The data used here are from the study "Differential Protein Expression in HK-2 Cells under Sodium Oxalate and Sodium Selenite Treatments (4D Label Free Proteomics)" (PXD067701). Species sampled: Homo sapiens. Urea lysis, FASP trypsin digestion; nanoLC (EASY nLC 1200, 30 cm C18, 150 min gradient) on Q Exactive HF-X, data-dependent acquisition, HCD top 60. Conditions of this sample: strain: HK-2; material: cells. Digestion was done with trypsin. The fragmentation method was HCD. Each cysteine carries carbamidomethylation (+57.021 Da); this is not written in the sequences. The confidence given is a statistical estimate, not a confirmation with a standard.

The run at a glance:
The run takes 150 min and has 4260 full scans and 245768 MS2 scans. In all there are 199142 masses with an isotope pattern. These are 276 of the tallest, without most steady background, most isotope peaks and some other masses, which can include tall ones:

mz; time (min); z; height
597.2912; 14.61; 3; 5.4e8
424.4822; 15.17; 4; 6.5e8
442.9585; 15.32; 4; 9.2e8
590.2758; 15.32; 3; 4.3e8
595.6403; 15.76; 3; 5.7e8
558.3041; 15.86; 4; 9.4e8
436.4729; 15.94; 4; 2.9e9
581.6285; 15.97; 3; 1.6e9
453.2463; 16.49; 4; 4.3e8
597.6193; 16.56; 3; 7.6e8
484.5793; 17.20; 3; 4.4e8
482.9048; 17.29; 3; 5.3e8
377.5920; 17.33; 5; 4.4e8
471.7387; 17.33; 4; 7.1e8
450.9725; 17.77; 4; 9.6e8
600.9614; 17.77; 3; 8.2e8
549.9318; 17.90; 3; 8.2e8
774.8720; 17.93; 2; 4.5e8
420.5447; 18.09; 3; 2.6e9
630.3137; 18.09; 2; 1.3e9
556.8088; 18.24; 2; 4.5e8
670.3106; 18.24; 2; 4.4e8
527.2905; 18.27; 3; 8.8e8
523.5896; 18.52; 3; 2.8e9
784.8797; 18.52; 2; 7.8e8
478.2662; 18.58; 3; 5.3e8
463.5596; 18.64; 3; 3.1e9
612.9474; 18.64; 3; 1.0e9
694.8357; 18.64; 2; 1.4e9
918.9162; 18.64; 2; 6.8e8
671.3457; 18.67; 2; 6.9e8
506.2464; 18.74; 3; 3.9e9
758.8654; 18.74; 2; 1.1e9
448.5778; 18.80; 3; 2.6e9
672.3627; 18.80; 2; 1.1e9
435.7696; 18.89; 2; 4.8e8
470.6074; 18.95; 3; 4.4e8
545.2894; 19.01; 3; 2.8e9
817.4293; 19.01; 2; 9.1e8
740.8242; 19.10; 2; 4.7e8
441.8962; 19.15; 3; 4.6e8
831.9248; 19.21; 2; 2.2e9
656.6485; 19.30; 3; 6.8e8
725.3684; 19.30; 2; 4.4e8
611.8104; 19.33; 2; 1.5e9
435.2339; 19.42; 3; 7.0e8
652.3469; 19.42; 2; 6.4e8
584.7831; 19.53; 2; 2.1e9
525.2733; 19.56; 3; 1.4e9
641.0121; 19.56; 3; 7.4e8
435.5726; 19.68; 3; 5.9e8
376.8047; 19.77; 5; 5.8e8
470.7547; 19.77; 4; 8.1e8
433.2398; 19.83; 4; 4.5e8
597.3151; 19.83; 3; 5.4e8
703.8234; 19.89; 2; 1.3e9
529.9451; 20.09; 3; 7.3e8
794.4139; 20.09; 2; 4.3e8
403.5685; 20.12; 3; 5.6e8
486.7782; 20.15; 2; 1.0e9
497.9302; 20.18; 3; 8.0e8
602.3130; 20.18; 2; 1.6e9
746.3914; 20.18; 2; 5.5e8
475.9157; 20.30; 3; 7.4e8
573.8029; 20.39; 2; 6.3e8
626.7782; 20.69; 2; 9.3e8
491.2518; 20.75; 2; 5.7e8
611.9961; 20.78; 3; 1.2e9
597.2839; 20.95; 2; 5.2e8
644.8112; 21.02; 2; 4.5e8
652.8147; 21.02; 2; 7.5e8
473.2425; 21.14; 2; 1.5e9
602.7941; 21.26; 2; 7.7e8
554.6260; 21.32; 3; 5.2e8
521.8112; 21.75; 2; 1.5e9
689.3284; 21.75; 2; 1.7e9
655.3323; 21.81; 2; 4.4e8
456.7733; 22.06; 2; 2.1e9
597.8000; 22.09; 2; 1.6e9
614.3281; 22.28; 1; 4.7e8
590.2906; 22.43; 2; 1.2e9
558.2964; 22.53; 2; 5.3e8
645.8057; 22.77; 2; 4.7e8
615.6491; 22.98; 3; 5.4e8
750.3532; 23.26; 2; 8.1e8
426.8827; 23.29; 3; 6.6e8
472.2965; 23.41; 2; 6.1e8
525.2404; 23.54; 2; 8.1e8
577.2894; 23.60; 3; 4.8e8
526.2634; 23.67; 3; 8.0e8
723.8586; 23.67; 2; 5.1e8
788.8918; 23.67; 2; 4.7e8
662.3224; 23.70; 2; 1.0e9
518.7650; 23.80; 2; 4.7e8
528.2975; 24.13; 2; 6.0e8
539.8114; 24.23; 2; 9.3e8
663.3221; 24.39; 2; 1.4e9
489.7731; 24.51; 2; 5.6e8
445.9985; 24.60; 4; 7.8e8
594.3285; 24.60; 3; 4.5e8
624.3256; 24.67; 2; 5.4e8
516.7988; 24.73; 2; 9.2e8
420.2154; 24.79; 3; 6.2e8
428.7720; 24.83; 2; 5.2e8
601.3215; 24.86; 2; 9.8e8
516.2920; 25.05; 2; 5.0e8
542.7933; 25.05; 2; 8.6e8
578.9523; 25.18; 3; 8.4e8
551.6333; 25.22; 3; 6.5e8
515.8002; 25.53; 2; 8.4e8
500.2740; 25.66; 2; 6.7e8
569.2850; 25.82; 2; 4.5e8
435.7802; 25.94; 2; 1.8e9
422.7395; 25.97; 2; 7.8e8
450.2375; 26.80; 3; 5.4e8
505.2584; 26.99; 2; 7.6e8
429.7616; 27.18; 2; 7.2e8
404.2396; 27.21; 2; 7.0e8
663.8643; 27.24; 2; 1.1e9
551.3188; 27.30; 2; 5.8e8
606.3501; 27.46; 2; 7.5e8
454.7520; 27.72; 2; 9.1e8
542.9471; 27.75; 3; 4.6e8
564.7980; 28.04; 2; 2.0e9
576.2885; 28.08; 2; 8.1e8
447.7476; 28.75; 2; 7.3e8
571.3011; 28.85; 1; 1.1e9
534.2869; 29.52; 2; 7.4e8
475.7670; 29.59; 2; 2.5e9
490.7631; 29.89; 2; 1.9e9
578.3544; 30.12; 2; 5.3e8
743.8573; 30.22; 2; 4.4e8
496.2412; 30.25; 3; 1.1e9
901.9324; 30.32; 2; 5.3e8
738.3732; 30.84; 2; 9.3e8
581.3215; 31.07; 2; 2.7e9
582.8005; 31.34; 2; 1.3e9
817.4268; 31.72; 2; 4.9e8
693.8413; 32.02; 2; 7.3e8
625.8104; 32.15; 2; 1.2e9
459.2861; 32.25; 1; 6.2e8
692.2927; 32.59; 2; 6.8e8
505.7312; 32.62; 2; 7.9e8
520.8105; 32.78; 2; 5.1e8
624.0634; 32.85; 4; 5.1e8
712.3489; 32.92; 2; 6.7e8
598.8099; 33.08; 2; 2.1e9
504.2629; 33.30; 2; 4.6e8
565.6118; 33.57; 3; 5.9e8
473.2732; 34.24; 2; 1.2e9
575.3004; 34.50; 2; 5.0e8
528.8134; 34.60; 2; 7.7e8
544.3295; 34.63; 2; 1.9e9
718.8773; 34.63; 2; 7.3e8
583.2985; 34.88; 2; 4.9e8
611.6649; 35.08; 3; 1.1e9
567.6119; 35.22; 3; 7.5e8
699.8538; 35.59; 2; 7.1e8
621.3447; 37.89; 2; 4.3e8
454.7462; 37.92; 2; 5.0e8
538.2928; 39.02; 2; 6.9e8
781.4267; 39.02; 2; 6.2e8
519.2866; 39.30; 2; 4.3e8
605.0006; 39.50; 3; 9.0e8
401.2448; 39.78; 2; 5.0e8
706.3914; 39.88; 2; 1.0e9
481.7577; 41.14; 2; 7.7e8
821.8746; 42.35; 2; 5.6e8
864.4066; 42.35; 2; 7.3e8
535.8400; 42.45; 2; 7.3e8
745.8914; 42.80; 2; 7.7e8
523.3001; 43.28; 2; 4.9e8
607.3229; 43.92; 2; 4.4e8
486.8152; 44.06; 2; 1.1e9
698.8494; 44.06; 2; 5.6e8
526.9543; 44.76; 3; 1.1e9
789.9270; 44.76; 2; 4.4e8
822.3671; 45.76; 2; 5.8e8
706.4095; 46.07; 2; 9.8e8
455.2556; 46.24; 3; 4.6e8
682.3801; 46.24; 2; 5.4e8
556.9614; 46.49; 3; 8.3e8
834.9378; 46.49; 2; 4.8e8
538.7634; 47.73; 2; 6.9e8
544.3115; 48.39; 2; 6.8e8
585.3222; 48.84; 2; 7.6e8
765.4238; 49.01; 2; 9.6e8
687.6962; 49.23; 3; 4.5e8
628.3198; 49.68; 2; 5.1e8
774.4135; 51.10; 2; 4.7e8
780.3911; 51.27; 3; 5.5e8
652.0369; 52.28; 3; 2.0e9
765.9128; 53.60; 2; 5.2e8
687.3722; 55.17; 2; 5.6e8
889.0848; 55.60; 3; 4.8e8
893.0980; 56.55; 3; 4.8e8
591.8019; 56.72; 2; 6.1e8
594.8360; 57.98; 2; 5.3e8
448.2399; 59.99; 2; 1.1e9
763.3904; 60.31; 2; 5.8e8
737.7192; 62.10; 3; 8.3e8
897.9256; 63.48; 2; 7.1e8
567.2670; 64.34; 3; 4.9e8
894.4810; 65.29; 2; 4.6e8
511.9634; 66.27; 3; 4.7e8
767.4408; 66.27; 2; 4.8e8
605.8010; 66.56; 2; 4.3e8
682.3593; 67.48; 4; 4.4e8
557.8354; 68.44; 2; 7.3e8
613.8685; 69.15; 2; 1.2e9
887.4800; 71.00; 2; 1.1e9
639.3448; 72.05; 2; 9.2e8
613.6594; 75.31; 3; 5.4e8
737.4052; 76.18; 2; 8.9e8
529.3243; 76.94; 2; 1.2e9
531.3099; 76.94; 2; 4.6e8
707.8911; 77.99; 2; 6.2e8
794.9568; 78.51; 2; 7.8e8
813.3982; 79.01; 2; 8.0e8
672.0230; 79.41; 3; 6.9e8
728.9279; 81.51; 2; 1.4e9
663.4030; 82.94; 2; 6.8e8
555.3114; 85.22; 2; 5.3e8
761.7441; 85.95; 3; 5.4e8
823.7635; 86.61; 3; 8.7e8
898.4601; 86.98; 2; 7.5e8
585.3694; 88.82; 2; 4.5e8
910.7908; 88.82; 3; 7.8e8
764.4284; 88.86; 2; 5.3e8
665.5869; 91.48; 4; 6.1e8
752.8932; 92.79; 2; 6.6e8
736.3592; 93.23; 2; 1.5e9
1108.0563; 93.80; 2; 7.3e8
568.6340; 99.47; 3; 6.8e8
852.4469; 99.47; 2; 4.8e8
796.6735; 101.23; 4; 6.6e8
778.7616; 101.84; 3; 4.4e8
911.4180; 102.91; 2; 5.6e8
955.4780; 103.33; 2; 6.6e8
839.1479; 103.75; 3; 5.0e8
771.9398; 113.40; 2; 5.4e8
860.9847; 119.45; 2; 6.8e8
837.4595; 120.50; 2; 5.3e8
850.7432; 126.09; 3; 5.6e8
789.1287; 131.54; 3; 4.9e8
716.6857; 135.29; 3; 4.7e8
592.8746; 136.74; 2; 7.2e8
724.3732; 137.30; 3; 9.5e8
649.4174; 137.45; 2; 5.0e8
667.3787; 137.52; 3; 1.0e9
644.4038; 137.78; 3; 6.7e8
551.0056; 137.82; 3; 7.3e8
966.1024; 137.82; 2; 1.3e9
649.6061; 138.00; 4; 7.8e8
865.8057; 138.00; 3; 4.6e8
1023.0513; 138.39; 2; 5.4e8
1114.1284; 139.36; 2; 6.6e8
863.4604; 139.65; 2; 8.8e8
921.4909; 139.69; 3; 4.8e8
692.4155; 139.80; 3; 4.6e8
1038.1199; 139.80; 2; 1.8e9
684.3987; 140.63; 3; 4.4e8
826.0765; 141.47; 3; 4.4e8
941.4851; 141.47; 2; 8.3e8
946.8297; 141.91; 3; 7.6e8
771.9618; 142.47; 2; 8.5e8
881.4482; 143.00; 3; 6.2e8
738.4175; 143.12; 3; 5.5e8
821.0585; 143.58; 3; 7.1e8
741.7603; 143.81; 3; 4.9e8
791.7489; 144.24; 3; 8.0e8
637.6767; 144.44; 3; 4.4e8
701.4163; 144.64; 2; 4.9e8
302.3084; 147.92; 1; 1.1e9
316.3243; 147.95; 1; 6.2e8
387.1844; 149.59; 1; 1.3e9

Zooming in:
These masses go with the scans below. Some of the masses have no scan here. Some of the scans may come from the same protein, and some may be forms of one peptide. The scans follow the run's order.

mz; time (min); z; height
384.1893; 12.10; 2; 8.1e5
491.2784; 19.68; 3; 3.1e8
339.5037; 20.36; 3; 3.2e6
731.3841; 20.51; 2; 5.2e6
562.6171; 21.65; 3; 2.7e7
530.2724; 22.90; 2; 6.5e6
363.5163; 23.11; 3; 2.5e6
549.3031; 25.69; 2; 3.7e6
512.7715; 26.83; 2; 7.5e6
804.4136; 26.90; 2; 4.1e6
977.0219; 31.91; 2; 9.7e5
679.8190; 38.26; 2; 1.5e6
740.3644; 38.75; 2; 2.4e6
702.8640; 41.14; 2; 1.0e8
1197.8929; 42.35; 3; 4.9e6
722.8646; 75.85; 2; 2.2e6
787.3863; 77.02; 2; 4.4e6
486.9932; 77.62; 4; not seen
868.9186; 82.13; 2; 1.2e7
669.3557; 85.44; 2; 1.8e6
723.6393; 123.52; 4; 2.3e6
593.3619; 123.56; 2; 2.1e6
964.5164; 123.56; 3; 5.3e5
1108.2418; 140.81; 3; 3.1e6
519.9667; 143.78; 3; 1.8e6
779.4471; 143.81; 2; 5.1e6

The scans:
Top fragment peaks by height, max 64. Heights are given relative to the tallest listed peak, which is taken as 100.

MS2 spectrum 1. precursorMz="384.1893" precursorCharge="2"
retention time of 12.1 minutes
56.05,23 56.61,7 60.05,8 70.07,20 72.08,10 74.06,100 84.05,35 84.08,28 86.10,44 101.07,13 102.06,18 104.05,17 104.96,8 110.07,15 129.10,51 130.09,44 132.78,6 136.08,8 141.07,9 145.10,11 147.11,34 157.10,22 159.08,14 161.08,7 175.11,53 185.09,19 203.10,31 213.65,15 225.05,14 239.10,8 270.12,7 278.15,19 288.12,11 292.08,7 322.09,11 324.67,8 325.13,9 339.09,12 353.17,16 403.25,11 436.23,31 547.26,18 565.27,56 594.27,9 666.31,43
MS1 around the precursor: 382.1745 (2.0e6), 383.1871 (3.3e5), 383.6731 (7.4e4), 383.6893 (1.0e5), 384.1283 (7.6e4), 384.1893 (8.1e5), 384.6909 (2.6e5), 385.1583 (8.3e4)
Interpreted peaks: 60.05 is imm(S), 74.06 is a1, 84.05 is imm(E-H2O), 84.08 is imm(K-NH3), 102.06 is imm(E), 104.05 is imm(M), 129.10 is y1-H2O, 130.09 is y1-NH3, 141.07 is SA-H2O internal, 147.11 is y1, 159.08 is SA internal, 175.11 is a2, 185.09 is b2-H2O, 203.10 is b2, 278.15 is y2, 288.12 is ESA internal, 436.23 is y4, 547.26 is y5-H2O, 565.27 is y5
Candidate peptides: {"TTESAMK": 0.98}

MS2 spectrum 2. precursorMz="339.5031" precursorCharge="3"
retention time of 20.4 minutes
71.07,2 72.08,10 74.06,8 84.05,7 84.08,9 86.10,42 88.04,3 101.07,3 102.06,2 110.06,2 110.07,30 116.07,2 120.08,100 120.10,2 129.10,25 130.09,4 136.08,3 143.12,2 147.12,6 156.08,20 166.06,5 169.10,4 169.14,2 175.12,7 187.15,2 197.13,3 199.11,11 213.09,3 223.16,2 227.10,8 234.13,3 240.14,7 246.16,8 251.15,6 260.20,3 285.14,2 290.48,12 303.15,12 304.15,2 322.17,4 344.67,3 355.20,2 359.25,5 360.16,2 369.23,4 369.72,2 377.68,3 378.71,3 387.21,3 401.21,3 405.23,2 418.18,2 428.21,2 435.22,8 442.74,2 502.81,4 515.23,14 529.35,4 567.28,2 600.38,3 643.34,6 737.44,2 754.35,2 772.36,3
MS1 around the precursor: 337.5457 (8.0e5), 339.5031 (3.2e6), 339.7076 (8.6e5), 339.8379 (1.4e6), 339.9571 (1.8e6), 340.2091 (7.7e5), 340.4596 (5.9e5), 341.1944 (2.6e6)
Interpreted peaks: 84.05 is imm(E-H2O), 84.08 is imm(K-NH3), 88.04 is imm(D), 102.06 is imm(E), 110.07 is imm(H), 120.08 is imm(F), 156.08 is y1, 199.11 is PE-CO internal, 213.09 is PD internal, 227.10 is PE internal, 285.14 is y2-H2O, 290.48 is y7+++, 303.15 is y2, 322.17 is y5++, 360.16 is PDF internal, 377.68 is y6-H2O++, 418.18 is y3, 435.22 is y7++, 515.23 is y4, 567.28 is PEKPD internal, 754.35 is y6-H2O, 772.36 is y6
Candidate peptides: {"FPEKPDFH": 0.99}

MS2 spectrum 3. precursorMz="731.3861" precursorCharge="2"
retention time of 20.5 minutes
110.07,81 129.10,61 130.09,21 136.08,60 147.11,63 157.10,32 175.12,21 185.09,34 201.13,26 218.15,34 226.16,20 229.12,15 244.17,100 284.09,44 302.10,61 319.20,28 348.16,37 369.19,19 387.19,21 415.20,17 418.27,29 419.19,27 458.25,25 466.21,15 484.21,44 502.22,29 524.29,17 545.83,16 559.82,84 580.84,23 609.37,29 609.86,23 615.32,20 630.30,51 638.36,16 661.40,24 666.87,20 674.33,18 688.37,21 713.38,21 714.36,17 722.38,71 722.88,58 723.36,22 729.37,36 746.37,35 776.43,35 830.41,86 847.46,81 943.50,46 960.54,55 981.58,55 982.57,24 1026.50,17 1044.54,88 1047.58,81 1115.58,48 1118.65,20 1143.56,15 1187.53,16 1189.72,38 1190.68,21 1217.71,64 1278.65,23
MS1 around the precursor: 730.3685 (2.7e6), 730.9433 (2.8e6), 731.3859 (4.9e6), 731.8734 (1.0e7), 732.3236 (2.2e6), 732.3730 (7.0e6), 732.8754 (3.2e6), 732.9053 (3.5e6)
Interpreted peaks: 129.10 is y1-H2O, 130.09 is y1-NH3, 147.11 is y1, 201.13 is y2-NH3, 218.15 is y2, 284.09 is b3-H2O, 302.10 is b3, 319.20 is y3, 387.19 is SLAD internal, 418.27 is y4, 484.21 is b5-H2O, 502.22 is b5, 524.29 is y10++, 580.84 is y11++, 661.40 is y6, 666.87 is y13++, 722.38 is prec-H2O++, 722.88 is prec-NH3++, 847.46 is y8, 960.54 is y9, 1047.58 is y10, 1115.58 is a11, 1143.56 is b11
Candidate peptides: {"EGDLSLADKDVTAK": 0.99}

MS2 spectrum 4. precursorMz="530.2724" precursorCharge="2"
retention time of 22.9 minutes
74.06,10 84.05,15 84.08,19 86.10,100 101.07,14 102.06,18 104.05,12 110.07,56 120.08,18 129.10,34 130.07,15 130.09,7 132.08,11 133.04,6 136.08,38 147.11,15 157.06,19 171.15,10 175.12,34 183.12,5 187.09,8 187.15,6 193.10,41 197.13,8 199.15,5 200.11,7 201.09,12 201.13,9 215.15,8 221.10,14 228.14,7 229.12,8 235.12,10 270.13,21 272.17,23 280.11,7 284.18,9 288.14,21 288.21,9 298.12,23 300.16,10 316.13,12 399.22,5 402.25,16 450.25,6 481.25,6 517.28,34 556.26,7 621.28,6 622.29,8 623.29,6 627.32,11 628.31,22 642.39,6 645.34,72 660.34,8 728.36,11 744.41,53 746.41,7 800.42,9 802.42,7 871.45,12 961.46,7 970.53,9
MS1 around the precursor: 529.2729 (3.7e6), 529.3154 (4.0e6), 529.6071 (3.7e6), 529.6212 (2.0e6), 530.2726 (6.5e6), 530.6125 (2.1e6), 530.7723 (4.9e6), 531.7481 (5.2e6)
Interpreted peaks: 84.05 is imm(E-H2O), 86.10 is imm(L/I), 101.07 is imm(Q), 102.06 is a1, 175.12 is y1, 288.14 is a2, 288.21 is y2, 298.12 is b2-H2O, 316.13 is b2, 402.25 is y3, 517.28 is y4, 628.31 is y5-NH3, 645.34 is y5, 744.41 is y6
Candidate peptides: {"EWVQDNIR": 0.99}

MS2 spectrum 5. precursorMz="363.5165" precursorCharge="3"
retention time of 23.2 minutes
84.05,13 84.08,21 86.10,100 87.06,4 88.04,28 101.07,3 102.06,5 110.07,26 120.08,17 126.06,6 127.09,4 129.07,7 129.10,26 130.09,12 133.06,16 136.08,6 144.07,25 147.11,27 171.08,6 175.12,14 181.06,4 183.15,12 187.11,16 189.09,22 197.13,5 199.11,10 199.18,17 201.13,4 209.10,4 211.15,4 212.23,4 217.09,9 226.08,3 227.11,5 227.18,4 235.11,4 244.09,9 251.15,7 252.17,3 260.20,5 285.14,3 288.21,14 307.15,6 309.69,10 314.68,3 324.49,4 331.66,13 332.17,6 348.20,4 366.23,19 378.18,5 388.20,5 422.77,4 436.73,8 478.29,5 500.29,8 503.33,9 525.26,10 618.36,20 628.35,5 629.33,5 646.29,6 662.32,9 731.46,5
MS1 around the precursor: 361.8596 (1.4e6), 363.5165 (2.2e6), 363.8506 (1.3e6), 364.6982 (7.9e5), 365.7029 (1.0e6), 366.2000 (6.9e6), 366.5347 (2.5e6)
Interpreted peaks: 84.08 is imm(K-NH3), 86.10 is imm(L/I), 88.04 is a1, 110.07 is imm(H), 120.08 is imm(F), 129.10 is y1-H2O, 130.09 is y1-NH3, 147.11 is y1, 183.15 is PL-CO internal, 189.09 is a2, 199.11 is TP internal, 211.15 is PL internal, 217.09 is b2, 251.15 is LH internal, 285.14 is HF internal, 307.15 is y2, 331.66 is y5++, 378.18 is y3, 388.20 is y6++, 436.73 is y7++, 525.26 is y4, 662.32 is y5
Candidate peptides: {"DTPLHFACK": 0.99}

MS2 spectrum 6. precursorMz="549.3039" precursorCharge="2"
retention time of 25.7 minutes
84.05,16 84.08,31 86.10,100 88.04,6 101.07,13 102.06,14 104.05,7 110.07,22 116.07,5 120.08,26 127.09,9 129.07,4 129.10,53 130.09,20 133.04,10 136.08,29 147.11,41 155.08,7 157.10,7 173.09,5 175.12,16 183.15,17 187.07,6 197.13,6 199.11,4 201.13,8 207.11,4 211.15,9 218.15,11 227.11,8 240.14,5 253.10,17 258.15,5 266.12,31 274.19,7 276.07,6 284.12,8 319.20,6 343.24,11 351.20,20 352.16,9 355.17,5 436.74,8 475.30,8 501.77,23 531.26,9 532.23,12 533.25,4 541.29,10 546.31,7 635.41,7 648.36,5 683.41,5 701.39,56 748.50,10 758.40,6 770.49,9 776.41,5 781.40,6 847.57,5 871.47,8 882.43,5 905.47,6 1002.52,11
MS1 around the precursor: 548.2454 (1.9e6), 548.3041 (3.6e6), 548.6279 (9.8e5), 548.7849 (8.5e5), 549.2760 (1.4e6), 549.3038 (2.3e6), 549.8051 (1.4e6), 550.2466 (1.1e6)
Interpreted peaks: 84.05 is imm(E-H2O), 84.08 is imm(K-NH3), 86.10 is imm(L/I), 102.06 is a1, 129.10 is y1-H2O, 130.09 is y1-NH3, 147.11 is y1, 187.07 is b2, 266.12 is b3-H2O, 351.20 is y7++, 355.17 is PEGA internal, 701.39 is y7
Candidate peptides: {"EGPLPEGASLK": 0.75}

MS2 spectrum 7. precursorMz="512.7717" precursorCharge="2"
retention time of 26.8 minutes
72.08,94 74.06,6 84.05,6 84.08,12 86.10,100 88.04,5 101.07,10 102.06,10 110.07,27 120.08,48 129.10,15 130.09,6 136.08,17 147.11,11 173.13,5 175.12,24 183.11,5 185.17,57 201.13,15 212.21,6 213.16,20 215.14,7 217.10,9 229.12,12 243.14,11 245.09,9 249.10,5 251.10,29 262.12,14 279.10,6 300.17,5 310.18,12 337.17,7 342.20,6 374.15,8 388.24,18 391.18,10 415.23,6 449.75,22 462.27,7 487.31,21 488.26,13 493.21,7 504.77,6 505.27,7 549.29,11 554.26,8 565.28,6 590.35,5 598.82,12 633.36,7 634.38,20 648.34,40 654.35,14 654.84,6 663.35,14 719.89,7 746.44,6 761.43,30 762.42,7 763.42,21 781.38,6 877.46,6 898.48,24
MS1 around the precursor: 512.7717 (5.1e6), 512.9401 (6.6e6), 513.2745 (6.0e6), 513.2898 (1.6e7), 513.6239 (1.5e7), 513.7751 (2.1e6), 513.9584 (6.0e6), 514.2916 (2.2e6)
Interpreted peaks: 72.08 is imm(V), 84.05 is imm(E-H2O), 102.06 is imm(E), 120.08 is imm(F), 175.12 is y1, 245.09 is b2-NH3, 262.12 is b2, 300.17 is y3-NH3, 374.15 is b3-NH3, 388.24 is y4, 487.31 is y5, 634.38 is y6, 763.42 is y7, 877.46 is y8
Candidate peptides: {"FNEFVAAAR": 0.99}

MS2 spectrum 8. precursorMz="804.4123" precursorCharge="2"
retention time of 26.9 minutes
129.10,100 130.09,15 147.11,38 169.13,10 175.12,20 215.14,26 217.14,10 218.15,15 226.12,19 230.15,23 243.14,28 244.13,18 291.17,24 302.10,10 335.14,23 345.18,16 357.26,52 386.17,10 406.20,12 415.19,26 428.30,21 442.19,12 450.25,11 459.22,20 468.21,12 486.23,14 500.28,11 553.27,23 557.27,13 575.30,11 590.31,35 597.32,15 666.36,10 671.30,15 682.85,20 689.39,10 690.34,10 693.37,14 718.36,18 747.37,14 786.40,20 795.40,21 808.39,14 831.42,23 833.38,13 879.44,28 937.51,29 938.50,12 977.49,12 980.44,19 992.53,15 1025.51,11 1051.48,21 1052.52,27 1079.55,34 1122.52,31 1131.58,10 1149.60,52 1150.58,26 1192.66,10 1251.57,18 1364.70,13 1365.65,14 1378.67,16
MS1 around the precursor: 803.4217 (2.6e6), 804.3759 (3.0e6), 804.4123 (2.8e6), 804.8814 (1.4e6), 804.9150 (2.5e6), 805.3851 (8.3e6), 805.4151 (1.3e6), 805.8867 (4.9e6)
Interpreted peaks: none
Candidate peptides: no reliable match

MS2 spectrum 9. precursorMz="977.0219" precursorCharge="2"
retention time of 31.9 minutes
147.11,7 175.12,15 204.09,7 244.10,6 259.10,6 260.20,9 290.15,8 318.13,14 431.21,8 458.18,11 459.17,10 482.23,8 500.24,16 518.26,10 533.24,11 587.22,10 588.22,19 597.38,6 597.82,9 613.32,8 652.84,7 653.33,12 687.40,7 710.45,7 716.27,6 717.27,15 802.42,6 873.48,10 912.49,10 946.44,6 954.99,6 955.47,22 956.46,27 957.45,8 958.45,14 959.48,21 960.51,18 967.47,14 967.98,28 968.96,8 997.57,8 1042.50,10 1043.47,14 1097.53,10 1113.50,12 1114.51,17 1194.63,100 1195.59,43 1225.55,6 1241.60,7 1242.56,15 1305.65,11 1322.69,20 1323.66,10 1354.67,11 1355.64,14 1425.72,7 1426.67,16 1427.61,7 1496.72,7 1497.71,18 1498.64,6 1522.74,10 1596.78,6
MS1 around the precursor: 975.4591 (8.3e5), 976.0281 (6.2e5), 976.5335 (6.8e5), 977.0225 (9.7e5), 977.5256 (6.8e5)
Interpreted peaks: 175.12 is y1, 318.13 is b3, 431.21 is b4, 500.24 is b5-H2O, 597.82 is y11++, 613.32 is b6-H2O, 652.84 is y12-H2O++, 653.33 is y12-NH3++, 687.40 is y6, 873.48 is y8, 960.51 is y9, 1194.63 is y11, 1305.65 is y12-NH3, 1322.69 is y12
Candidate peptides: {"TTDLSIQPHSADLTVQAR": 0.90}

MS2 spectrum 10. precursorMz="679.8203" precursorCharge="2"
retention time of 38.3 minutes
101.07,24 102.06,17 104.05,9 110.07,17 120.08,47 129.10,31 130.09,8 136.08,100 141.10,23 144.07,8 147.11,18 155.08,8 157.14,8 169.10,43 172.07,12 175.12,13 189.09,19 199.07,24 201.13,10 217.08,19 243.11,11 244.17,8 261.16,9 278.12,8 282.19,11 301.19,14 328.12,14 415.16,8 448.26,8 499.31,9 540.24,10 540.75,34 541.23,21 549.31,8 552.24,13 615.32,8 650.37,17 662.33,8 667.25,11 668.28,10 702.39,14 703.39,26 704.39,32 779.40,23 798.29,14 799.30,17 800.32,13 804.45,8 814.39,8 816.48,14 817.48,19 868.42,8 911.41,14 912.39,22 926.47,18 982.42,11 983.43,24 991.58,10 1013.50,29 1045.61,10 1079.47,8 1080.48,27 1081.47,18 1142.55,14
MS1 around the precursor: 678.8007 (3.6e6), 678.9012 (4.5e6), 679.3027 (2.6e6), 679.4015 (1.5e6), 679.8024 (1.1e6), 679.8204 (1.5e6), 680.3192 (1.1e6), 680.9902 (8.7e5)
Interpreted peaks: 102.06 is imm(E), 120.08 is imm(F), 129.10 is y1-H2O, 130.09 is y1-NH3, 147.11 is y1, 189.09 is a2, 199.07 is b2-H2O, 217.08 is b2, 244.17 is y2, 301.19 is y3, 328.12 is b3-H2O, 448.26 is y4, 549.31 is y5, 650.37 is y6, 779.40 is y7, 926.47 is y8, 1013.50 is y9, 1142.55 is y10
Candidate peptides: {"DTESFETTFGPK": 0.99}

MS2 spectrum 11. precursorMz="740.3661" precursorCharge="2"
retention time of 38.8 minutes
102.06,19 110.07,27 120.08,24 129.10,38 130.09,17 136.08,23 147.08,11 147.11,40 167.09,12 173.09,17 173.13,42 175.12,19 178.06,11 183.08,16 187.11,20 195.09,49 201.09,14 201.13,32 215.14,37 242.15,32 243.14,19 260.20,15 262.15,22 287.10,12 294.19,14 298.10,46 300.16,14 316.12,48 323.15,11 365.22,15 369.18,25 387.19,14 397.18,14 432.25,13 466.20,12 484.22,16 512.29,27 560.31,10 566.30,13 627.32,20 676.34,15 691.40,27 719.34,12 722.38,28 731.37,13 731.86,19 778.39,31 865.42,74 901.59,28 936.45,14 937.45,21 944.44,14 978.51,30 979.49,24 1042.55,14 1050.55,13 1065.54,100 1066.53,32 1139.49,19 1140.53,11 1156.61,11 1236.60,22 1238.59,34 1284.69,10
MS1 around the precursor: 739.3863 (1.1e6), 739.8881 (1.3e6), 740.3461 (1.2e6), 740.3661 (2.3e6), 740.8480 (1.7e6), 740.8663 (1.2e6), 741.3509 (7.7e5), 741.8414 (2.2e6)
Interpreted peaks: 102.06 is a1, 129.10 is y1-H2O, 130.09 is y1-NH3, 147.11 is y1, 173.09 is a2, 183.08 is b2-H2O, 201.09 is b2, 260.20 is y2, 298.10 is b3-H2O, 316.12 is b3, 397.18 is b4-H2O, 432.25 is y4, 484.22 is b5-H2O, 560.31 is y5, 731.37 is prec-H2O++, 731.86 is prec-H2O++ isotope, 778.39 is y7, 865.42 is y8, 978.51 is y9, 1065.54 is y10
Candidate peptides: {"EADVSLSSMQGDLK": 0.99}

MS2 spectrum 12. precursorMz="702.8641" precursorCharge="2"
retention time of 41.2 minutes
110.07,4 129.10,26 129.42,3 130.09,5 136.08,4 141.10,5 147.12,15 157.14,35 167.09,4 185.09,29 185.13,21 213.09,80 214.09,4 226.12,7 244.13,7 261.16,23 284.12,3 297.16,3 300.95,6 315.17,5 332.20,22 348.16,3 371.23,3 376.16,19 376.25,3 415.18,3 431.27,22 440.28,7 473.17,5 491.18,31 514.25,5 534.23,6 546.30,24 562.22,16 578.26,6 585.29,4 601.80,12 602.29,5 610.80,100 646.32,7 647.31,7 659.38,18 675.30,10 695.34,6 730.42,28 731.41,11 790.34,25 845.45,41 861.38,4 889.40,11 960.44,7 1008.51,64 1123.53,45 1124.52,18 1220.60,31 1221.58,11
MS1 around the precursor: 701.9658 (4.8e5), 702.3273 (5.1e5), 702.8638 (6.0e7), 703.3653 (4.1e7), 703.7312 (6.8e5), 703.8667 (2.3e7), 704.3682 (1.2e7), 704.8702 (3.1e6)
Interpreted peaks: 129.10 is y1-H2O, 130.09 is y1-NH3, 136.08 is imm(Y), 147.12 is y1, 157.14 is a2, 185.09 is PD-CO internal, 185.13 is b2, 213.09 is PD internal, 244.13 is y2-NH3, 261.16 is y2, 315.17 is y3-NH3, 332.20 is y3, 376.16 is PDY internal, 431.27 is y4, 491.18 is PDYD internal, 546.30 is y5, 562.22 is PDYDA internal, 601.80 is y11-H2O++, 602.29 is y11-NH3++, 610.80 is y11++, 646.32 is y12++, 647.31 is a6, 659.38 is y6, 675.30 is b6, 730.42 is y7, 845.45 is y8, 1008.51 is y9, 1123.53 is y10, 1220.60 is y11
Candidate peptides: {"LAPDYDALDVANK": 0.99}

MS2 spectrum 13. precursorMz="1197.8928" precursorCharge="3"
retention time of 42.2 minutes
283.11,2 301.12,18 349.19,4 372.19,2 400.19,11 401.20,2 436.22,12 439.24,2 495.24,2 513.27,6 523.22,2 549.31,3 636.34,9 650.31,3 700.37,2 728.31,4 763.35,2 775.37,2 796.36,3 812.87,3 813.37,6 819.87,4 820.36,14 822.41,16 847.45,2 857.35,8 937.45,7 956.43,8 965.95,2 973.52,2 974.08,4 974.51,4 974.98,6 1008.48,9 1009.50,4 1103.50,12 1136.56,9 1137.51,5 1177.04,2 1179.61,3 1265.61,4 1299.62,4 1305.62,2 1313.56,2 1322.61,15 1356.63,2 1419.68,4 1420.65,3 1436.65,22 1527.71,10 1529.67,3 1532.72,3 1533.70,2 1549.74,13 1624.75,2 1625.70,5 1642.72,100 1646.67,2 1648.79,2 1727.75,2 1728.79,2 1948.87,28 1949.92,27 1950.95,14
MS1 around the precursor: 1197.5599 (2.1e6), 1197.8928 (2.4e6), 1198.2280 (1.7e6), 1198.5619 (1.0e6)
Interpreted peaks: none
Candidate peptides: unidentified

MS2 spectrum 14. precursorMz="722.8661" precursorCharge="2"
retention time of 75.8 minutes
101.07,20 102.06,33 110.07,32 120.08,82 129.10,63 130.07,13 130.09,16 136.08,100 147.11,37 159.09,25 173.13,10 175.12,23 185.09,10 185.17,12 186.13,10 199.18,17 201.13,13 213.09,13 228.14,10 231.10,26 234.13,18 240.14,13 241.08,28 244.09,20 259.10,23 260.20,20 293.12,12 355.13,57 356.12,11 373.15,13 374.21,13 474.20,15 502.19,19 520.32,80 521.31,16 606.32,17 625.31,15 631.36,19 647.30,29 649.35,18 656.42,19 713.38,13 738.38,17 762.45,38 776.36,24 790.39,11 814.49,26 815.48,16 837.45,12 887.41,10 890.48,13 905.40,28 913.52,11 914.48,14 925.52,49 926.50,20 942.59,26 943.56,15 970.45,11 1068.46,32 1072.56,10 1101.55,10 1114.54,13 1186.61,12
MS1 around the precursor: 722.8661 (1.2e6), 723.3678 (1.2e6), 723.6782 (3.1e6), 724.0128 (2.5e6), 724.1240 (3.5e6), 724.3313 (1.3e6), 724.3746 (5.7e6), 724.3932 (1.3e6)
Interpreted peaks: 102.06 is a1, 120.08 is imm(F), 129.10 is y1-H2O, 130.09 is y1-NH3, 136.08 is imm(Y), 147.11 is y1, 231.10 is a2, 241.08 is b2-H2O, 259.10 is b2, 260.20 is y2, 355.13 is b3-H2O, 374.21 is PYL internal, 502.19 is b4-H2O, 520.32 is y4, 631.36 is y5-H2O, 649.35 is y5, 762.45 is y6, 925.52 is y7, 1072.56 is y8, 1186.61 is y9
Candidate peptides: {"EENFYLEPYLK": 0.99}

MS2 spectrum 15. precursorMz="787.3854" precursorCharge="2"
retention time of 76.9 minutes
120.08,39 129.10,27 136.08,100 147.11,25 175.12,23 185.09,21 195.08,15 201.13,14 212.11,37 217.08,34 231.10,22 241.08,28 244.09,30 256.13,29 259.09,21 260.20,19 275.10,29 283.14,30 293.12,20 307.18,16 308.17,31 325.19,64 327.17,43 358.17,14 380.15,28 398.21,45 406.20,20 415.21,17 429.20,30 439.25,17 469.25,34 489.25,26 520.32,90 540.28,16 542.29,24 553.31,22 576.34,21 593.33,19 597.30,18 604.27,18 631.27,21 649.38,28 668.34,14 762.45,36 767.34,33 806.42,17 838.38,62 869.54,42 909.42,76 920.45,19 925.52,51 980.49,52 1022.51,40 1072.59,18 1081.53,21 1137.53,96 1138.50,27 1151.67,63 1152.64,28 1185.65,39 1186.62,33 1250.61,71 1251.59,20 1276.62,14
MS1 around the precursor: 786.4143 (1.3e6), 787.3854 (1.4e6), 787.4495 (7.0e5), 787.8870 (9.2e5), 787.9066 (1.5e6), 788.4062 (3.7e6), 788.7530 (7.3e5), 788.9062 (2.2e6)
Relative to scan 14, this peptide measures about 129.04 Da heavier. Recurring here: scan 14's b2, y1, y2, y4, y6, y7 and y9.
Interpreted peaks: 120.08 is imm(F), 129.10 is y1-H2O, 136.08 is imm(Y), 147.11 is y1, 231.10 is a2, 241.08 is b2-H2O, 259.09 is b2, 260.20 is y2, 520.32 is y4, 762.45 is y6, 925.52 is y7, 1072.59 is y8, 1186.62 is y9
Candidate peptides: {"EEENFYLEPYLK": 0.99}

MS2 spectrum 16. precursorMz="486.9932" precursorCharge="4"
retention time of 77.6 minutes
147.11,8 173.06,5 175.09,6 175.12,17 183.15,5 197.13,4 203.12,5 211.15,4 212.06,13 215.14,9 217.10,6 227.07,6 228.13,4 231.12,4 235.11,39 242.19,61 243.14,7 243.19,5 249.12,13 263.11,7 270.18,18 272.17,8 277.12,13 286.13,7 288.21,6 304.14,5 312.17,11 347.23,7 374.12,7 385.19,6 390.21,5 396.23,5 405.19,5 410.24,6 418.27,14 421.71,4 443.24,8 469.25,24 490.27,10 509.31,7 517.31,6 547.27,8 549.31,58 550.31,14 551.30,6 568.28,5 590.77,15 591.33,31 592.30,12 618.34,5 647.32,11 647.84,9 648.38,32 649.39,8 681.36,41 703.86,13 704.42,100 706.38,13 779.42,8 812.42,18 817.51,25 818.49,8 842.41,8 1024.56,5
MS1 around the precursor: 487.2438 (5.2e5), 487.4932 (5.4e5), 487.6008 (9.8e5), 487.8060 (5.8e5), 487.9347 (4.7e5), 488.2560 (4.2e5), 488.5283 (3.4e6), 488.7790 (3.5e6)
Interpreted peaks: 175.12 is y1, 235.11 is a2, 263.11 is b2, 390.21 is y3, 421.71 is y7++, 547.27 is y9++, 590.77 is y10++, 647.32 is y11++, 703.86 is y12++, 842.41 is y7
Candidate peptides: {"DFFELLSNHHLDSQSR": 0.90}

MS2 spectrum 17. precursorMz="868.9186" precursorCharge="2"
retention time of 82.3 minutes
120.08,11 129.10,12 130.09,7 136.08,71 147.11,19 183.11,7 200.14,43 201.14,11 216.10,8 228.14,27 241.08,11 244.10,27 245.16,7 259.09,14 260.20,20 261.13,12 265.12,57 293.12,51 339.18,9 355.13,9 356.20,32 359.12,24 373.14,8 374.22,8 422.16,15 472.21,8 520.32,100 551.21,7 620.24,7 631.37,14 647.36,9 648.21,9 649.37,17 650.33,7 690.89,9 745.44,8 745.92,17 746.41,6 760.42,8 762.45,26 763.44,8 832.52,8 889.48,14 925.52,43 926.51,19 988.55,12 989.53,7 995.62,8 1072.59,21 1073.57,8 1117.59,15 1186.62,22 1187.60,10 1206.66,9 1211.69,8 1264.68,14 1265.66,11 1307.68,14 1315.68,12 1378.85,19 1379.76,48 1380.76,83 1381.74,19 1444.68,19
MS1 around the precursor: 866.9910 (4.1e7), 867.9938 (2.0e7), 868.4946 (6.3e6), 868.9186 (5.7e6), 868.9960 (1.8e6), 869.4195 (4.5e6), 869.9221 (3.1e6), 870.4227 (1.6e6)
Against scan 15, the neutral mass is about 163.07 Da heavier. Recurring here: scan 15's y1, y2, y4, y6, y7, y8 and y9. Shifted by that mass: scan 15's b2 to 422.16 (b3 here).
Interpreted peaks: 120.08 is imm(F), 129.10 is y1-H2O, 130.09 is y1-NH3, 136.08 is imm(Y), 147.11 is y1, 216.10 is EN-CO internal, 241.08 is EE-H2O internal, 244.10 is EN internal, 259.09 is EE internal, 260.20 is y2, 261.13 is PY internal, 265.12 is a2, 293.12 is b2, 355.13 is EEN-H2O internal, 373.14 is EEN internal, 422.16 is b3, 520.32 is y4, 551.21 is b4, 649.37 is y5, 762.45 is y6, 925.52 is y7, 1072.59 is y8, 1186.62 is y9, 1315.68 is y10
Candidate peptides: {"YEEENFYLEPYLK": 0.99}

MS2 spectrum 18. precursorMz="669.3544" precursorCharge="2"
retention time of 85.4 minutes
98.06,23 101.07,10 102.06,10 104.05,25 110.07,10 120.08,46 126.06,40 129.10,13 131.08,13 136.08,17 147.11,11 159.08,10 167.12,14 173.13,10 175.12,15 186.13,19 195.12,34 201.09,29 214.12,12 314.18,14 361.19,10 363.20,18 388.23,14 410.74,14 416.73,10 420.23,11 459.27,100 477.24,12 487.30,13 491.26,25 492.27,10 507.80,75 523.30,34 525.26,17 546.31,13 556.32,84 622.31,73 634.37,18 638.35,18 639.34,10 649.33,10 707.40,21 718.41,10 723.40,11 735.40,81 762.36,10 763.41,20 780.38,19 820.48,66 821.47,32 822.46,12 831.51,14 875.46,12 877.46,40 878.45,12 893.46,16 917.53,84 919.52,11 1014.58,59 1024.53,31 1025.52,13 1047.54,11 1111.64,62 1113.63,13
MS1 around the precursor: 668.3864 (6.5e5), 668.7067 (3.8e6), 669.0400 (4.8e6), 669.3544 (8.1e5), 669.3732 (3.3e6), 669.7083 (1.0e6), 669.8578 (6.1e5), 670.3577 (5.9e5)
Against scan 7, this peptide measures about 313.17 Da heavier. Recurring here: that scan's y1, y4, y5, y6, y7 and y8.
Interpreted peaks: 102.06 is a1, 120.08 is imm(F), 175.12 is y1, 201.09 is b2, 314.18 is b3, 388.23 is y4, 487.30 is y5, 634.37 is y6, 763.41 is y7, 877.46 is y8, 1024.53 is y9
Candidate peptides: {"EALFNEFVAAAR": 0.99}

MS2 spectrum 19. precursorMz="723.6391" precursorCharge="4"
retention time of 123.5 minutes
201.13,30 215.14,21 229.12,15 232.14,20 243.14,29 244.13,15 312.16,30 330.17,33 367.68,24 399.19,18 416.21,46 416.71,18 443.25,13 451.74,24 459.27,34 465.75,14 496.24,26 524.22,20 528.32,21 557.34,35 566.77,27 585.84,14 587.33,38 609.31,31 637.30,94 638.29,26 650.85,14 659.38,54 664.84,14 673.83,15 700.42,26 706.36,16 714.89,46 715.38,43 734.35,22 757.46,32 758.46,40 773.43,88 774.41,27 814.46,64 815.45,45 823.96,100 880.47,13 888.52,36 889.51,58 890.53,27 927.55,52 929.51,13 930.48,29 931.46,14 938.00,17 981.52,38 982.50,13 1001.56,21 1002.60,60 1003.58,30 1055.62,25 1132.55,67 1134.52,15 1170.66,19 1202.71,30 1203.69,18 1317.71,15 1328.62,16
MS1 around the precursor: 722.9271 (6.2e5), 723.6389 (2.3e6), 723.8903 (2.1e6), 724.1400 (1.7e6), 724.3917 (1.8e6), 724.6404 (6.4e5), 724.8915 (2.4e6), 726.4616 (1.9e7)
Interpreted peaks: 201.13 is TV internal, 215.14 is LT internal, 229.12 is DL internal, 232.14 is y2, 244.13 is DK internal, 312.16 is DLT-H2O internal, 330.17 is DLT internal, 367.68 is b7++, 399.19 is PVSD internal, 416.21 is b8++, 459.27 is y4, 465.75 is b9++, 496.24 is PPVSD internal, 524.22 is b5, 528.32 is y9++, 566.77 is b11++, 585.84 is y10++, 587.33 is y5, 637.30 is b6, 650.85 is y11-NH3++, 659.38 is y11++, 664.84 is b13-H2O++, 673.83 is b13++, 700.42 is y6, 706.36 is a7, 714.89 is y12-H2O++, 715.38 is y12-NH3++, 734.35 is b7, 773.43 is y13++, 814.46 is y7, 815.45 is y14-NH3++, 823.96 is y14++, 880.47 is y15++, 927.55 is y8, 929.51 is y16-NH3++, 930.48 is b9, 938.00 is y16++, 981.52 is y17++, 1055.62 is y9, 1132.55 is b11, 1170.66 is y10, 1317.71 is y11, 1328.62 is b13-H2O
Candidate peptides: {"GEEAHLPPVSDLTVEFDKLNLQNIGR": 0.99}

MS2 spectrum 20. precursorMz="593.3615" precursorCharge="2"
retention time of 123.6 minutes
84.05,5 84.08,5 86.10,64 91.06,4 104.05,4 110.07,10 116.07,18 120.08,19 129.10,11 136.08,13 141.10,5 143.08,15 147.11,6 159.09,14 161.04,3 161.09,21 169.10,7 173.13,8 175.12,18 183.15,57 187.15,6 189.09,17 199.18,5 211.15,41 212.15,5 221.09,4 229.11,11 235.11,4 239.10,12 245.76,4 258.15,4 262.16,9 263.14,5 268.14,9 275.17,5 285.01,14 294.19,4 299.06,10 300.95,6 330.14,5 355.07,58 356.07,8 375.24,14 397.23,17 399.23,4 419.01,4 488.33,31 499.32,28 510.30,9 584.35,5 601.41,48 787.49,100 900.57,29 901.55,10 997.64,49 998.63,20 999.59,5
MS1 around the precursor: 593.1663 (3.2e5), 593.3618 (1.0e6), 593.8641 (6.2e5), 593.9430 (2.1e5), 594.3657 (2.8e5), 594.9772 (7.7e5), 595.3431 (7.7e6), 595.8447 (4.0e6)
Interpreted peaks: 86.10 is imm(L/I), 159.09 is imm(W), 161.09 is a2, 175.12 is y1, 183.15 is PL-CO internal, 189.09 is b2, 211.15 is PL internal, 258.15 is a3, 262.16 is y2, 268.14 is b3-H2O, 375.24 is y3, 399.23 is b4, 488.33 is y4, 499.32 is y8++, 584.35 is prec-H2O++, 601.41 is y5, 787.49 is y6, 900.57 is y7, 997.64 is y8
Candidate peptides: {"STPLWLLLSR": 0.99}

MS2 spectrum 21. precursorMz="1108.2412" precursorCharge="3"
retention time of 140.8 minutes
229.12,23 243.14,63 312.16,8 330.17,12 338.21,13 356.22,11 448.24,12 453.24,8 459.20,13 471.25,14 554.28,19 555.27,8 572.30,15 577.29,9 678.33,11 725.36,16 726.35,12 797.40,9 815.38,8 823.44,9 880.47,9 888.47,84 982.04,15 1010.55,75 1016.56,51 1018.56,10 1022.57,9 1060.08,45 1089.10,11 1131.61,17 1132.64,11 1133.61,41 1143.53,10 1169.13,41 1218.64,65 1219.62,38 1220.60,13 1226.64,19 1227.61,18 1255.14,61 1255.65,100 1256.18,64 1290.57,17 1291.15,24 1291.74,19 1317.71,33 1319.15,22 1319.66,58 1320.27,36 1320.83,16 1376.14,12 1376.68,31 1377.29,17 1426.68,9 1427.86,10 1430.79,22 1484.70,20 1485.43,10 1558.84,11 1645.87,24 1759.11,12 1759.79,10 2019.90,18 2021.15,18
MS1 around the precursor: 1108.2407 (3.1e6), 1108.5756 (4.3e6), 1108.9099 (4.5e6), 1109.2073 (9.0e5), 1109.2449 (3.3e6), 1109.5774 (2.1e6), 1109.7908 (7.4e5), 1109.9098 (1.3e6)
Interpreted peaks: 229.12 is ID internal, 243.14 is b2, 312.16 is IDT-H2O internal, 330.17 is IDT internal, 338.21 is b3-H2O, 356.22 is b3, 448.24 is y3, 453.24 is b4-H2O, 471.25 is b4, 554.28 is b5-H2O, 572.30 is b5, 577.29 is y4, 678.33 is y5, 725.36 is b7-H2O, 726.35 is b7-NH3, 823.44 is y14++, 888.47 is y7, 982.04 is y17++, 1010.55 is y18++, 1016.56 is y8, 1060.08 is y19++, 1131.61 is y9, 1133.61 is y20++, 1169.13 is y21++, 1218.64 is y10, 1226.64 is y22++, 1255.14 is y23++, 1317.71 is y11, 1319.15 is y25++, 1319.66 is y25++ isotope, 1430.79 is y12, 1558.84 is y13, 1645.87 is y14
Candidate peptides: {"EIIDTNGAGDAFVGGFLSQLVSDKPLTECIR": 0.99}

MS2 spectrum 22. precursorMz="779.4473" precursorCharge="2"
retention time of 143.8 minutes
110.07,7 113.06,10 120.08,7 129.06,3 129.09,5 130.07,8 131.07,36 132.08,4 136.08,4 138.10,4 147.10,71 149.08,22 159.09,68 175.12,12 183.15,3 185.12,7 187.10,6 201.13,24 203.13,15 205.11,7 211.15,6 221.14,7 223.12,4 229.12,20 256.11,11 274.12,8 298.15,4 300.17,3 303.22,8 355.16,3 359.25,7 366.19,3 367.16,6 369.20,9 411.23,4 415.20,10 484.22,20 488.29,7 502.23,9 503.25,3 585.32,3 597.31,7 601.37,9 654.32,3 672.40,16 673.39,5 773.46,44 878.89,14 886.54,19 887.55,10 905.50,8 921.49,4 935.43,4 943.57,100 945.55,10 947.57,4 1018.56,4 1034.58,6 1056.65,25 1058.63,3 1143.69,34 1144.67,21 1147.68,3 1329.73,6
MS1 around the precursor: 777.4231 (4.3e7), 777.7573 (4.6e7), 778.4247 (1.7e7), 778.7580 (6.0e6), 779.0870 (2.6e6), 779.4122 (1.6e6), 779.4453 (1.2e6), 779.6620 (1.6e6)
Interpreted peaks: 159.09 is imm(W), 175.12 is y1, 201.13 is a2, 229.12 is b2, 256.11 is WS-H2O internal, 274.12 is WS internal, 359.25 is y3, 415.20 is b3, 484.22 is b4-H2O, 488.29 is y4, 502.23 is b4, 597.31 is b5-H2O, 601.37 is y5, 654.32 is b6-H2O, 672.40 is y6, 773.46 is y7, 886.54 is y8, 943.57 is y9, 1056.65 is y10, 1143.69 is y11, 1329.73 is y12
Candidate peptides: {"DIWSLGITAIELAR": 0.99}

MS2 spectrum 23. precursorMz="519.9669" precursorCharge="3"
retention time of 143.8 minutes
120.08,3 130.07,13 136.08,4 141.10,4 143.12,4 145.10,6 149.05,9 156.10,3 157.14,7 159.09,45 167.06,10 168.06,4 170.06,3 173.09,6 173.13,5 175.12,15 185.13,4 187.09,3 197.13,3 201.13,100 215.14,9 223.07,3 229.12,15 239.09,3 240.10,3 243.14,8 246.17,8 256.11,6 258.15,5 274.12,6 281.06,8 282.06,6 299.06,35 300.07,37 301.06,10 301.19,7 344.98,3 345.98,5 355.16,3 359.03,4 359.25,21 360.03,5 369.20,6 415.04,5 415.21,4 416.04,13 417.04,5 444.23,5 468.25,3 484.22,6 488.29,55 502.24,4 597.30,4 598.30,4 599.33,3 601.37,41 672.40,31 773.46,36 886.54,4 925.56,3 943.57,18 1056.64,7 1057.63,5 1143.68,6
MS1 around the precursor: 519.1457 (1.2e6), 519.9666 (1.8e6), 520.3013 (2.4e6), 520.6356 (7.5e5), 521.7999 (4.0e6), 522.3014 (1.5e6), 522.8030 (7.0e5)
Same neutral mass as scan 22, in a different charge state and at about the same time. The peaks in common include that scan's y4, y5, y6, y7, y8, y9, y10 and y11.
Interpreted peaks: 145.10 is TA-CO internal, 157.14 is AI-CO internal, 159.09 is imm(W), 173.09 is TA internal, 175.12 is y1, 185.13 is AI internal, 197.13 is IT-H2O internal, 201.13 is a2, 215.14 is IT internal, 229.12 is b2, 256.11 is WS-H2O internal, 258.15 is SLG internal, 274.12 is WS internal, 301.19 is y5++, 359.25 is y3, 415.21 is b3, 444.23 is WSLG internal, 484.22 is b4-H2O, 488.29 is y4, 502.24 is b4, 597.30 is b5-H2O, 601.37 is y5, 672.40 is y6, 773.46 is y7, 886.54 is y8, 925.56 is y9-H2O, 943.57 is y9, 1056.64 is y10, 1143.68 is y11
Candidate peptides: {"DIWSLGITAIELAR": 0.99}

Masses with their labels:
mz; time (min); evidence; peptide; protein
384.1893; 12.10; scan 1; TTESAMK; RPL23A
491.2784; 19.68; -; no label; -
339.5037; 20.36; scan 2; FPEKPDFH; ADK
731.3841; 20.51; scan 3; EGDLSLADKDVTAK; AHNAK2
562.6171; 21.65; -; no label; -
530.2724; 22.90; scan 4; EWVQDNIR; PRPF6
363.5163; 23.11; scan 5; DTPLHFACK; ANKLE2
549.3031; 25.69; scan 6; EGPLPEGASLK (uncertain); AHNAK2, if the peptide is right
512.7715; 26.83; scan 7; FNEFVAAAR; TCERG1
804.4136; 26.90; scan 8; no label; -
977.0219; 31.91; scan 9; TTDLSIQPHSADLTVQAR; AHNAK2
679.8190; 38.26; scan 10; DTESFETTFGPK; GNL2
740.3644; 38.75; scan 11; EADVSLSSMQGDLK; AHNAK2
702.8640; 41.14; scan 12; LAPDYDALDVANK; RPL23A
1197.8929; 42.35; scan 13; no label; -
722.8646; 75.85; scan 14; EENFYLEPYLK; UQCRB
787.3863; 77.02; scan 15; EEENFYLEPYLK; UQCRB
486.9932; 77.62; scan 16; DFFELLSNHHLDSQSR; TCERG1
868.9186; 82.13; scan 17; YEEENFYLEPYLK; UQCRB
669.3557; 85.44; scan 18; EALFNEFVAAAR; TCERG1
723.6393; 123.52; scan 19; GEEAHLPPVSDLTVEFDKLNLQNIGR; ANKLE2
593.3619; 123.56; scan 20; STPLWLLLSR; PRPF6
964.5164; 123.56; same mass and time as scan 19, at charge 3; GEEAHLPPVSDLTVEFDKLNLQNIGR; ANKLE2
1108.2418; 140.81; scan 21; EIIDTNGAGDAFVGGFLSQLVSDKPLTECIR; ADK
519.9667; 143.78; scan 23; DIWSLGITAIELAR; STK24
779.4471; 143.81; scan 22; DIWSLGITAIELAR; STK24

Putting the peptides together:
- Scans 1 and 12: 2 peptides of Large ribosomal subunit protein uL23 (RPL23A, P62750). These scans cover residues 82-88 and 140-152 of its 156 residues.
- Scans 2 and 21: 2 peptides of Adenosine kinase (ADK, P55263). These scans cover residues 308-338 and 355-362 of its 362 residues.
- Scans 3, 9 and 11: 3 peptides of Protein AHNAK2 (AHNAK2, Q8IVF2). These scans cover residues 864-877, 981-994 and 3848-3865 of its 5795 residues. Scan 6 may belong here too.
- Scans 4 and 20: 2 peptides of Pre-mRNA-processing factor 6 (PRPF6, O94906). These scans cover residues 685-692 and 742-751 of its 941 residues.
- Scans 5 and 19: 2 peptides of Ankyrin repeat and LEM domain-containing protein 2 (ANKLE2, Q86XL3). These scans cover residues 413-421 and 721-746 of its 938 residues.
- Scans 7, 16 and 18: 3 peptides of Transcription elongation regulator 1 (TCERG1, O14776). These scans cover residues 770-781 and 798-813 of its 1098 residues.
- Scans 14, 15 and 17: 3 peptides of Cytochrome b-c1 complex subunit 7 (UQCRB, P14927). These scans cover residues 84-96 of its 111 residues.